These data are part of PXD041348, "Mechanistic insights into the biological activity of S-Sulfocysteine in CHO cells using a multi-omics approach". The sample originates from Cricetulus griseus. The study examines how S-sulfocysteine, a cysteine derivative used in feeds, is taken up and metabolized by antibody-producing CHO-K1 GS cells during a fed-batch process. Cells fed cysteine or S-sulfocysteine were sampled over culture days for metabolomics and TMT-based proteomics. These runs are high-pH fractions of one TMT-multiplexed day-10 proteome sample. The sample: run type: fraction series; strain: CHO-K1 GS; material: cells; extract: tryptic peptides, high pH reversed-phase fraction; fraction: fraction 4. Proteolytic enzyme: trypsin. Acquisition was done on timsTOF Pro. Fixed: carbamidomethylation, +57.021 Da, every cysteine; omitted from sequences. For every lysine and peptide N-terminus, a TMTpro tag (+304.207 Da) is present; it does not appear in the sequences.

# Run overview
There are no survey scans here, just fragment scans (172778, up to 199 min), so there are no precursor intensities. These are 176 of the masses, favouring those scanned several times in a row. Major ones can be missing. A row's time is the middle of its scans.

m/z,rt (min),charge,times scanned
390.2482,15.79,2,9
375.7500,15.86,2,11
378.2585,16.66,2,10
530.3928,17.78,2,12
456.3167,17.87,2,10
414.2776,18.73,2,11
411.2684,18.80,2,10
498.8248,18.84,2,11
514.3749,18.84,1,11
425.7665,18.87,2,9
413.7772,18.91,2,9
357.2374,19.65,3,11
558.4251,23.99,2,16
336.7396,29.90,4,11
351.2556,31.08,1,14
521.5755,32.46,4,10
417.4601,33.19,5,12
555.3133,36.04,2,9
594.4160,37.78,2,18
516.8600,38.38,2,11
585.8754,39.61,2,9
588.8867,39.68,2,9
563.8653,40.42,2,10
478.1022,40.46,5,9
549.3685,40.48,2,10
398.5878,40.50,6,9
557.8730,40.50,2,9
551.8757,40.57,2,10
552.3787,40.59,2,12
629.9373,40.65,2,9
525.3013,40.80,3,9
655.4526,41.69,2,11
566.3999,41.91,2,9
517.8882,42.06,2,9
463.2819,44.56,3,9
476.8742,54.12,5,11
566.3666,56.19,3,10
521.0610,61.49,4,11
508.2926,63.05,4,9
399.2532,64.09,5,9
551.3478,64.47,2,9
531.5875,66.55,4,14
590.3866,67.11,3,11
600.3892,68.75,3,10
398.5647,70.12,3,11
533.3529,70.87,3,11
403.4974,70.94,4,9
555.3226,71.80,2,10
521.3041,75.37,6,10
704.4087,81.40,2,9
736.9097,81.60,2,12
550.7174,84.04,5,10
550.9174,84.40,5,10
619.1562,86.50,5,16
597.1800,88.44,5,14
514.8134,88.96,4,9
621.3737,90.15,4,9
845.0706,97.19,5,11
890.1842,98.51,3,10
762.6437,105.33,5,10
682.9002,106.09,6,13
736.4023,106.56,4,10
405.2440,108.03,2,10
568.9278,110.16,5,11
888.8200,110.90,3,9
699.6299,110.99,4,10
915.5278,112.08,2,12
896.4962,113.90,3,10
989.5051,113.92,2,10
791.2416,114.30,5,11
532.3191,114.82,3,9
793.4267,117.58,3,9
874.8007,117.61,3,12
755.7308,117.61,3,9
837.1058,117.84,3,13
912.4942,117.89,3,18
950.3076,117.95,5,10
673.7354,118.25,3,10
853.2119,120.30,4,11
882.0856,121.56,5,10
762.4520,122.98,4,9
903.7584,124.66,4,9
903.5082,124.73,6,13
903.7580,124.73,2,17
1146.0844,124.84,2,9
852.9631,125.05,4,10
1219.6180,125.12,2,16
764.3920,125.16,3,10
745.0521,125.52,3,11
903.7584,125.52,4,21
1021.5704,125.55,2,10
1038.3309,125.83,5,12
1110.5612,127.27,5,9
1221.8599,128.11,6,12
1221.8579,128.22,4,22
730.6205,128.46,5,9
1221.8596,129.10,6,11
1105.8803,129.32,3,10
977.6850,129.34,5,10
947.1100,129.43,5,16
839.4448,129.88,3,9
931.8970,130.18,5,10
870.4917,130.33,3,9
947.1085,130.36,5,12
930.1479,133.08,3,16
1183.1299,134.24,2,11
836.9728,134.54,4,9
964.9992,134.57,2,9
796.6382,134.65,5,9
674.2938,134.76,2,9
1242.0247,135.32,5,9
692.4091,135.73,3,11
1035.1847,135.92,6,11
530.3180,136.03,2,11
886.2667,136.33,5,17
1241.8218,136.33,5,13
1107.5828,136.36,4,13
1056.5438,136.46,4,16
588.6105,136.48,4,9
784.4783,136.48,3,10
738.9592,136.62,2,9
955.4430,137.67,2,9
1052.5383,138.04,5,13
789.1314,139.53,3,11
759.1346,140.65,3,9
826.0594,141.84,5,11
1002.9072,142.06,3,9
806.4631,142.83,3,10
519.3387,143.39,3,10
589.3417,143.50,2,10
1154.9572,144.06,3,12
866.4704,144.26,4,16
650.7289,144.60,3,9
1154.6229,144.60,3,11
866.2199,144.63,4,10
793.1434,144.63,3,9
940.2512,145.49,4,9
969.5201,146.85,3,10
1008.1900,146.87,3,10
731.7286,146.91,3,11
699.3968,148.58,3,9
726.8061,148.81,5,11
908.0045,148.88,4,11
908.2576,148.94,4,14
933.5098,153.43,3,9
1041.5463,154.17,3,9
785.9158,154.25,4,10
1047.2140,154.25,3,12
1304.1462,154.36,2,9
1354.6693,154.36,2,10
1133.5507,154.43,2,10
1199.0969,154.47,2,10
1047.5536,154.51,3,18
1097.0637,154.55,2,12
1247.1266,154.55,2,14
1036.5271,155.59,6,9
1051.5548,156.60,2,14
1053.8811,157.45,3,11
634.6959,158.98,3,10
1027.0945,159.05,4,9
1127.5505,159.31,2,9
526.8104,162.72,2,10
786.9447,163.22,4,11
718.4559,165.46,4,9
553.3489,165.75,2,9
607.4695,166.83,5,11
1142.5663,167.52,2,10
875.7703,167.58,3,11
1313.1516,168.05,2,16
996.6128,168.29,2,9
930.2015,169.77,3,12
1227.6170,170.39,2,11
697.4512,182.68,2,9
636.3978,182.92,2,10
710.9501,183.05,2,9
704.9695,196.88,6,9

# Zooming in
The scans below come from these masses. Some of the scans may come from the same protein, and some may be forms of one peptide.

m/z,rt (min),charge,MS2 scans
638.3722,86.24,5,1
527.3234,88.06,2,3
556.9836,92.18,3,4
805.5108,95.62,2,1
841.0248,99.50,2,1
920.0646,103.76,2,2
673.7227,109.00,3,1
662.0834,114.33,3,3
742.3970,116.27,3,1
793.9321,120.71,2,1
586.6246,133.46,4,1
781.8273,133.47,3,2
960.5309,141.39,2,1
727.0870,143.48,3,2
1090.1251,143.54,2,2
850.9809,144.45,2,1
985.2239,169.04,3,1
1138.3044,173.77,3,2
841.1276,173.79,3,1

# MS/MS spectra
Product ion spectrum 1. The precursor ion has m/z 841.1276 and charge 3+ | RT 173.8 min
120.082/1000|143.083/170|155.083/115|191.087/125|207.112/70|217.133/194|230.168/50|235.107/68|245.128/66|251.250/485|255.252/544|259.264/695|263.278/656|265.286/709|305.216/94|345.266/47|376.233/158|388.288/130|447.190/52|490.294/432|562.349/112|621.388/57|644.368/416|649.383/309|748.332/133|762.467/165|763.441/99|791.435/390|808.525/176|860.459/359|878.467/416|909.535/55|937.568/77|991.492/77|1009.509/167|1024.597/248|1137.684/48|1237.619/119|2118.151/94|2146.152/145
Assignments:
y4: 808.525
y5: 937.568
y6: 1024.597
y7: 1137.684
b2: 490.294
b4: 644.368
b5: 791.435
b6: 878.467
b7: 1009.509
b9: 1237.619
b14: 2146.152
b6-18: 860.459
b7-18: 991.492
a5: 763.441
a14: 2118.151
int(PG): 155.083
int(FS-28): 207.112
int(PF-28): 217.133
int(FS): 235.107
int(PF): 245.128
int(SMLD): 447.190
int(EK): 562.349
int(SEK): 649.383
int(LSEK): 762.467
imm F: 120.082
tag ion: 305.216
Suggested sequence: ANPGFSMLDFLSEKPFI (confidence 99%)

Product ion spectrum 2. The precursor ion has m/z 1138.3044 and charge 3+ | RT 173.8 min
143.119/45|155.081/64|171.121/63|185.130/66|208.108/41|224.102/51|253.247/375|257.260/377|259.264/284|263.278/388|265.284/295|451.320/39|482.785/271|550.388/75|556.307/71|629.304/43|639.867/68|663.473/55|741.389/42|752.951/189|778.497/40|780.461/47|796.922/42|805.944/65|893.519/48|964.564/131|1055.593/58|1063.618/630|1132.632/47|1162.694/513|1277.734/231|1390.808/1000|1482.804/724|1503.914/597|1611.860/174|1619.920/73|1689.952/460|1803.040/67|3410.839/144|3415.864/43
Assignments:
y1: 451.320
y2: 550.388
y3: 663.473
y4: 778.497
y6: 1055.593
y10: 1482.804
y11^2: 805.944
b6: 893.519
b7: 964.564
b8: 1063.618
b9: 1162.694
b10: 1277.734
b11: 1390.808
b12: 1503.914
b14: 1689.952
b15: 1803.040
y11-18^2: 796.922
precursor-17^3: 1132.632
int(PG): 155.081
int(LA): 185.130
Suggested sequence: TISSSLAVVDLIDAIQPGCINYDLVK (confidence 99%)

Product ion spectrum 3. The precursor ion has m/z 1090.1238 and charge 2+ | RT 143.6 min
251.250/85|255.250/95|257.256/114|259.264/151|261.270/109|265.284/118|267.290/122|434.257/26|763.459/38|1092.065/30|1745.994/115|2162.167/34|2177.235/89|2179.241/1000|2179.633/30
Assignments:
y4: 763.459
y13: 1745.994
b1: 434.257
precursor: 2179.241
Suggested sequence: EPPLMFGVLQPNTK (confidence 60%); else anything else (confidence 40%)

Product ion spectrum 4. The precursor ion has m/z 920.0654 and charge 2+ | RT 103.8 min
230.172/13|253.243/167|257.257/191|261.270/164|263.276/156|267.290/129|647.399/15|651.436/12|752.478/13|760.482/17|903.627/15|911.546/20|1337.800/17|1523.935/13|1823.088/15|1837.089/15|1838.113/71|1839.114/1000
Assignments:
y3: 651.436
y4: 752.478
b4: 647.399
b5: 760.482
precursor-17^2: 911.546
precursor: 1839.114
Suggested sequence: SAALIQQATTVK (confidence 90%)

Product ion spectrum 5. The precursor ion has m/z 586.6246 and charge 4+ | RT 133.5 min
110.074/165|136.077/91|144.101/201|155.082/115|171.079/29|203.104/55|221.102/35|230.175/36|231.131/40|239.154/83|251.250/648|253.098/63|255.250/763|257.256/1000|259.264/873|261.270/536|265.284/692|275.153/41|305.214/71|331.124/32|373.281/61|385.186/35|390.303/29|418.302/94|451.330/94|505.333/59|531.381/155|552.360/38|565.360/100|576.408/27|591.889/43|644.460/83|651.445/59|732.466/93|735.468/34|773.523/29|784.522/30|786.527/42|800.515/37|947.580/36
Assignments:
y5^2: 591.889
b1: 418.302
b2: 531.381
b3: 644.460
b6: 947.580
b5-18: 800.515
a1: 390.303
tag ion: 305.214
Suggested sequence: LLLSSETLIEGKK (confidence 90%)

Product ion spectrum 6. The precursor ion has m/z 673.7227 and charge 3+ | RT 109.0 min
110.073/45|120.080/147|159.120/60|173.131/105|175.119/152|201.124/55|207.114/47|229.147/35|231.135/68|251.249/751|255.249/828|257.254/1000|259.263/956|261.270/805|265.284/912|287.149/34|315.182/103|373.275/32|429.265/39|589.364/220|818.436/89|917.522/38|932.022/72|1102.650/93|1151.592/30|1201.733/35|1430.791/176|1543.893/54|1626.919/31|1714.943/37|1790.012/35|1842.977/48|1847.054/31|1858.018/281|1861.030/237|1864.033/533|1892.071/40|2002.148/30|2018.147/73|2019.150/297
Assignments:
y1: 175.119
y5: 589.364
y7: 818.436
y8: 917.522
y10: 1151.592
b4: 1102.650
b5: 1201.733
b7: 1430.791
b8: 1543.893
b9-18: 1626.919
precursor: 2019.150
imm F: 120.080
Suggested sequence: KMSFVNDLTVTR (confidence 90%)

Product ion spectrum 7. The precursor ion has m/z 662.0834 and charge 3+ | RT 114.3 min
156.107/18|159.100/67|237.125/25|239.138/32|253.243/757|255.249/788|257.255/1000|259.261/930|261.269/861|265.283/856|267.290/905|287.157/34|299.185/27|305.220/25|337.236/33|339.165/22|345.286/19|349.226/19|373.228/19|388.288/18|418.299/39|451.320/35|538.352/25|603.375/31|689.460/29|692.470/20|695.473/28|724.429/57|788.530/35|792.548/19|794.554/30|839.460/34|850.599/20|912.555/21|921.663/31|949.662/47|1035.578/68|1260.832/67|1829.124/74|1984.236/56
Assignments:
y1: 451.320
y2: 538.352
y3: 724.429
y4: 839.460
y6: 1035.578
b1: 418.299
b2: 850.599
b3: 949.662
b6: 1260.832
a3: 921.663
precursor: 1984.236
Suggested sequence: IKVPVDWSK (confidence 90%)

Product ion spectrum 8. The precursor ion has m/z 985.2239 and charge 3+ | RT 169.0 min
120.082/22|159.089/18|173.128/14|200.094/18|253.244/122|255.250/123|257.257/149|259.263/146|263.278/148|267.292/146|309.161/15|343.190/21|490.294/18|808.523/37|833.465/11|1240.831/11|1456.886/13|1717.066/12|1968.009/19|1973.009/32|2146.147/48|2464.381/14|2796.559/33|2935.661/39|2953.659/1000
Relative to scan 1, the neutral mass is about 432.29 Da heavier. The peaks in common include that scan's b2 and b14. Shifted by that mass: scan 1's y4 to 1240.831 (y5 here), y6 to 1456.886 (y7 here).
Assignments:
y4: 808.523
y5: 1240.831
y7: 1456.886
y9: 1717.066
y16: 2464.381
b2: 490.294
b14: 2146.147
precursor: 2953.659
imm F: 120.082
Suggested sequence: ANPGFSMLDFLSEKPFIK (confidence 90%)

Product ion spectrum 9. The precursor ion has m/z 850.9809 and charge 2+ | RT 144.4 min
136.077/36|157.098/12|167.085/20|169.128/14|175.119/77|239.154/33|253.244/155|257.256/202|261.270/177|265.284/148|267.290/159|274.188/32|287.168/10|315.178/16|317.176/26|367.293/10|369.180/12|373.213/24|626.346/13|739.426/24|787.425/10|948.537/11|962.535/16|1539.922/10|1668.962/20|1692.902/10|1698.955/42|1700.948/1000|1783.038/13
Assignments:
y1: 175.119
y2: 274.188
y8: 962.535
b3: 626.346
b4: 739.426
precursor: 1700.948
imm Y: 136.077
Suggested sequence: SSFLPSYIIDVR (confidence 90%)

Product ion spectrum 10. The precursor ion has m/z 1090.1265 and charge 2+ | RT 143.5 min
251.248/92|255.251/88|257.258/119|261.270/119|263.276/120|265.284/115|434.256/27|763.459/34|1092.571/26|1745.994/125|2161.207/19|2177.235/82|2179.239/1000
Assignments:
y4: 763.459
y13: 1745.994
b1: 434.256
precursor: 2179.239
Suggested sequence: EPPLMFGVLQPNTK (confidence 60%); else anything else (confidence 40%)

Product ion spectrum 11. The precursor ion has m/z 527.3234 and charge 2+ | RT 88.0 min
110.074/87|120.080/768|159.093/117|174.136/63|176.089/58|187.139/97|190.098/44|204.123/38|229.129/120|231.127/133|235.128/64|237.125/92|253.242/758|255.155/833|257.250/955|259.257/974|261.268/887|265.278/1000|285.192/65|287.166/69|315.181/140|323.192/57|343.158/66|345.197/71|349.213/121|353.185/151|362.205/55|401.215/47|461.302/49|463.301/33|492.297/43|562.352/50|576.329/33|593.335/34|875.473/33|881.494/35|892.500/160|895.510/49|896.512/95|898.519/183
Assignments:
y4: 492.297
y5: 593.335
b2: 461.302
b3: 562.352
imm F: 120.080
Suggested sequence: GVTLGFR (confidence 85%); else anything else (confidence 15%)

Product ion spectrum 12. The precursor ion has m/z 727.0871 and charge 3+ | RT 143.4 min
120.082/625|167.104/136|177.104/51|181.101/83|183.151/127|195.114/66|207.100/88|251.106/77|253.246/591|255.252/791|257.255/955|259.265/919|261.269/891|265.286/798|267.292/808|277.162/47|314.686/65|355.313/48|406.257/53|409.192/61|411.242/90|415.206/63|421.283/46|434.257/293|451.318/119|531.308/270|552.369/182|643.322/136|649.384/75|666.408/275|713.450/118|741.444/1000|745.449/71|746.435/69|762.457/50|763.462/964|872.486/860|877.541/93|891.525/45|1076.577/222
Assignments:
y1: 451.318
y2: 552.369
y3: 666.408
y4: 763.462
y5: 891.525
b1: 434.257
b2: 531.308
b4: 741.444
b5: 872.486
b7: 1076.577
y3-17: 649.384
y4-18: 745.449
y4-17: 746.435
a1: 406.257
a4: 713.450
int(PP): 195.114
int(PPLMFG): 643.322
imm F: 120.082
Suggested sequence: EPPLMFGVLQPNTK (confidence 99%)

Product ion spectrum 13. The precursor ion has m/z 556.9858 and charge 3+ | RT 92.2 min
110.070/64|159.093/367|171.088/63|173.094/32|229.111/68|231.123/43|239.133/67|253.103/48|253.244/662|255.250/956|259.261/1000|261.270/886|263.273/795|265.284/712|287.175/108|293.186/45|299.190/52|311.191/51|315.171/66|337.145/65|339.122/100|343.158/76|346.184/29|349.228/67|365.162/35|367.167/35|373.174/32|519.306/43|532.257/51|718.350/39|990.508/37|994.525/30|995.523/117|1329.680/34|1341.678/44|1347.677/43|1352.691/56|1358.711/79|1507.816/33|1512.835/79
Assignments:
y3: 346.184
y4: 532.257
y5: 718.350
b2: 519.306
imm W: 159.093
Suggested sequence: VDKWWGNR (confidence 90%)

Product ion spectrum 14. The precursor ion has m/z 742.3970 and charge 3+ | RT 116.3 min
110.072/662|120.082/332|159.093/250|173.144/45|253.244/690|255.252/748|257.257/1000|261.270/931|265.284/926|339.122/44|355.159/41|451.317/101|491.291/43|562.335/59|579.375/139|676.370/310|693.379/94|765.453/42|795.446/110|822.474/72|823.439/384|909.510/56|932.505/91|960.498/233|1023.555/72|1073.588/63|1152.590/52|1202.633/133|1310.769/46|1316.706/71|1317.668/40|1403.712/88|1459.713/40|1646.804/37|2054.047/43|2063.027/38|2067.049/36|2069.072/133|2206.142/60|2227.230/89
Assignments:
y1: 451.317
y2: 579.375
y3: 765.453
y4: 822.474
y5: 909.510
y6: 1023.555
y7: 1152.590
b1: 491.291
b2: 562.335
b3: 676.370
b4: 823.439
b5: 960.498
b6: 1073.588
b7: 1202.633
b9: 1403.712
b11: 1646.804
a4: 795.446
a5: 932.505
imm H: 110.072
imm F: 120.082
imm W: 159.093
Suggested sequence: WANFHLENSGWQK (confidence 99%)

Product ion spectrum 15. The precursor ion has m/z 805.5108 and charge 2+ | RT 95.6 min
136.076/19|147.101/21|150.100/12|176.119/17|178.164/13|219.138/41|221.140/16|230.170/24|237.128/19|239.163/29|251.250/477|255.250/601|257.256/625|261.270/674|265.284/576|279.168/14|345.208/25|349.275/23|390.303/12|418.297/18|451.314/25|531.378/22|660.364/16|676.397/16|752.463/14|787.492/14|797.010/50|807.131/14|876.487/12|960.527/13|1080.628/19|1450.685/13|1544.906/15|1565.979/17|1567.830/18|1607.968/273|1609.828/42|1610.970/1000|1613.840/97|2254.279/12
Assignments:
y1: 451.314
b1: 418.297
b2: 531.378
b4: 787.492
a1: 390.303
precursor-17^2: 797.010
Suggested sequence: LIQQATTVK (confidence 30%); else anything else (confidence 70%)

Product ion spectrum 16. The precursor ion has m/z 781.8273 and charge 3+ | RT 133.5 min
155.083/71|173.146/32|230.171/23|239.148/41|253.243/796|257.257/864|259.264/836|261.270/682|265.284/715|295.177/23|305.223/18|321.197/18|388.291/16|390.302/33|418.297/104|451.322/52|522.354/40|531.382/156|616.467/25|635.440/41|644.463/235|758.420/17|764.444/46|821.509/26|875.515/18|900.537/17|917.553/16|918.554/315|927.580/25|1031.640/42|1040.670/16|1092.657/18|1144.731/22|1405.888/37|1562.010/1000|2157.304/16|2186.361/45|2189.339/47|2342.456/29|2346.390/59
The same neutral mass as scan 5, in a different charge state and at about the same time. Recurring here: scan 5's b1, b2 and b3.
Assignments:
y1: 451.322
b1: 418.297
b2: 531.382
b3: 644.463
a1: 390.302
a3: 616.467
Suggested sequence: LLLSSETLIEGKK (confidence 90%)

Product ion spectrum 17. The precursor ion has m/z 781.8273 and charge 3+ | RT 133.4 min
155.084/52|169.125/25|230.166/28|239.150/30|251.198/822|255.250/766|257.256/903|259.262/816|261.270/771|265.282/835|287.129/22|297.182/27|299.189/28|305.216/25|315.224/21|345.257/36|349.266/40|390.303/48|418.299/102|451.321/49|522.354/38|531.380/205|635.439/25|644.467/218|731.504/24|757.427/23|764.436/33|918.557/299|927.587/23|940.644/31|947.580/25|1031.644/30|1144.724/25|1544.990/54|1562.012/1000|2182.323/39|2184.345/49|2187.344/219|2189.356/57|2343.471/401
Same precursor as scan 16 and at about the same time. The peaks in common include that scan's b1, b2, b3 and y1.
Assignments:
y1: 451.321
y3: 940.644
b1: 418.299
b2: 531.380
b3: 644.467
b4: 731.504
b6: 947.580
a1: 390.303
precursor: 2343.471
tag ion: 305.216
Suggested sequence: LLLSSETLIEGKK (confidence 90%)

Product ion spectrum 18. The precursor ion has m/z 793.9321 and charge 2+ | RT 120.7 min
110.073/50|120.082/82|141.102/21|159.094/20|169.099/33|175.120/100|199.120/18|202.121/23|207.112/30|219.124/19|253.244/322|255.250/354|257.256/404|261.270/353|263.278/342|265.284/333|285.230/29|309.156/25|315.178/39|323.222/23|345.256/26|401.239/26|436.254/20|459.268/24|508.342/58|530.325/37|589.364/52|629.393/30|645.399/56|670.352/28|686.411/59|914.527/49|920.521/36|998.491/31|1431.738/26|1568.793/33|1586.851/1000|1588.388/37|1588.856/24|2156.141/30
Against scan 6, the neutral mass is about 432.30 Da lighter. The peaks in common include that scan's y1 and y5. Shifted by that mass: that scan's b4 to 670.352 (b3 here), b7 to 998.491 (b6 here).
Assignments:
y1: 175.120
y5: 589.364
b1: 436.254
b3: 670.352
b6: 998.491
precursor: 1586.851
imm F: 120.082
Suggested sequence: MSFVNDLTVTR (confidence 90%)

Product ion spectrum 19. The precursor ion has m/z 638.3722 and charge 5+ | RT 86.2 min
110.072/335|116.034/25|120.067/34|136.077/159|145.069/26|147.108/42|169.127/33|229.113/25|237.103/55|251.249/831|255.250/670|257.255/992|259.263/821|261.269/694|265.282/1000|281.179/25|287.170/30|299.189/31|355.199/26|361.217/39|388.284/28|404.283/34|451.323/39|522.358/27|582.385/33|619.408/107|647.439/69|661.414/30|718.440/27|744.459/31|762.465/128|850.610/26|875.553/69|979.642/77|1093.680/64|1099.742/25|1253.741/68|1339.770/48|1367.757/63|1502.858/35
Assignments:
y1: 451.323
y2: 522.358
y3: 619.408
y8^2: 744.459
b2: 850.610
b3: 979.642
b4: 1093.680
b5: 1253.741
b6: 1367.757
a6: 1339.770
imm H: 110.072
imm Y: 136.077
Suggested sequence: KLENCNYAVELGKHPAK (confidence 90%)

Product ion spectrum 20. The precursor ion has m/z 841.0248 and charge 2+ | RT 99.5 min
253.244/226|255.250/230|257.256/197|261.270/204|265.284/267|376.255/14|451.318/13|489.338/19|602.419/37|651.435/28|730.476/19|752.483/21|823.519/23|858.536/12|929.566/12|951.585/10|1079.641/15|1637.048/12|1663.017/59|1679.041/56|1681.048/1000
Assignments:
y1: 451.318
y3: 651.435
y4: 752.483
y5: 823.519
y6: 951.585
y7: 1079.641
b1: 376.255
b2: 489.338
b3: 602.419
b4: 730.476
b5: 858.536
b6: 929.566
precursor: 1681.048
Suggested sequence: ALIQQATTVK (confidence 90%)

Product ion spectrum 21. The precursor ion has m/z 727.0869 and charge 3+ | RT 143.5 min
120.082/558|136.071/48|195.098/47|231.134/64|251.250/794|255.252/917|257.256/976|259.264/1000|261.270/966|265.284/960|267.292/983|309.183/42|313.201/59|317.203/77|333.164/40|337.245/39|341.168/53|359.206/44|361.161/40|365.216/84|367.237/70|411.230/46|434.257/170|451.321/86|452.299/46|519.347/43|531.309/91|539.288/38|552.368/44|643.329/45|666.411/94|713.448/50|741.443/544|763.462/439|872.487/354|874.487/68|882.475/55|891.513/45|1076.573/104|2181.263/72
Same precursor as scan 12 and at about the same time. Recurring here: that scan's b4, b5, b7, y1, y2, y3, y4 and y5.
Assignments:
y1: 451.321
y2: 552.368
y3: 666.411
y4: 763.462
y5: 891.513
b1: 434.257
b2: 531.309
b4: 741.443
b5: 872.487
b7: 1076.573
y5-17: 874.487
a4: 713.448
int(PPLMFG): 643.329
imm F: 120.082
Suggested sequence: EPPLMFGVLQPNTK (confidence 99%)

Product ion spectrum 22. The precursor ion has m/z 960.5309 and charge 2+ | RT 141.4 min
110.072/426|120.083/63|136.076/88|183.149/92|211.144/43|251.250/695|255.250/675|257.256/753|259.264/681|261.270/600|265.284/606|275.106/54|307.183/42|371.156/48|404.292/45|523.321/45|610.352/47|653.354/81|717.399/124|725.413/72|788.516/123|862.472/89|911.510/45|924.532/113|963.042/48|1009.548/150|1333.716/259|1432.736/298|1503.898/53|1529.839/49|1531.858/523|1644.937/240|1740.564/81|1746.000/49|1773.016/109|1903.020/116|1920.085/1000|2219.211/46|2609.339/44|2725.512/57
Assignments:
y8: 911.510
b4: 725.413
b5: 862.472
b6: 1009.548
b9: 1333.716
b11: 1531.858
b12: 1644.937
b13: 1773.016
int(PINVV): 523.321
imm H: 110.072
imm F: 120.083
imm Y: 136.076
Suggested sequence: SVYAHFPINVVIQE (confidence 99%)

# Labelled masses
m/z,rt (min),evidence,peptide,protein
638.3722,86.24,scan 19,KLENCNYAVELGKHPAK,PLS3
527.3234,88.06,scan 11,GVTLGFR,Large ribosomal subunit protein uL6 (G3GY37)
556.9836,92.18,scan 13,VDKWWGNR,Large ribosomal subunit protein uL6 (G3GY37)
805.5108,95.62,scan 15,LIQQATTVK (only a guess),"Large ribosomal subunit protein uL6 (G3GY37), if the peptide is right"
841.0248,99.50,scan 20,ALIQQATTVK,Large ribosomal subunit protein uL6 (G3GY37)
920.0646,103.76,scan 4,SAALIQQATTVK,Large ribosomal subunit protein uL6 (G3GY37)
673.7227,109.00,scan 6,KMSFVNDLTVTR,Apmap
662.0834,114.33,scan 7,IKVPVDWSK,PLS3
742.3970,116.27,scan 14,WANFHLENSGWQK,PLS3
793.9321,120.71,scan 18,MSFVNDLTVTR,Apmap
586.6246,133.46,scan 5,LLLSSETLIEGKK,Apmap
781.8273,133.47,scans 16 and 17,LLLSSETLIEGKK,Apmap
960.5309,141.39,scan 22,SVYAHFPINVVIQE,Large ribosomal subunit protein uL6 (G3GY37)
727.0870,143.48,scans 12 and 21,EPPLMFGVLQPNTK,Apmap
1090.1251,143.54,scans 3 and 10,EPPLMFGVLQPNTK (uncertain),"Apmap, if the peptide is right"
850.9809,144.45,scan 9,SSFLPSYIIDVR,Cpsf1
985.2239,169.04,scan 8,ANPGFSMLDFLSEKPFIK,Apmap
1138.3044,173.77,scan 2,TISSSLAVVDLIDAIQPGCINYDLVK,PLS3
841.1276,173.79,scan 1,ANPGFSMLDFLSEKPFI,Apmap

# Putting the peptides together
- Scans 1, 5, 6, 8, 12, 16, 17, 18 and 21: 6 peptides of Adipocyte plasma membrane-associated protein (Apmap, G3H6Z8). These scans cover residues 73-86, 183-206 and 324-341 of its 415 residues. Scans 3 and 10 may belong here too.
- Scans 2, 7, 14 and 19: 4 peptides of Plastin-3 (PLS3, O88818). These scans cover residues 276-288, 436-444, 459-475 and 548-573 of its 630 residues.
- Scans 4, 11, 13, 20 and 22: 5 peptides of Large ribosomal subunit protein uL6 (I79_002692, G3GY37). These scans cover residues 57-64, 83-89, 94-107 and 157-168 of its 199 residues. Scan 15 may belong here too.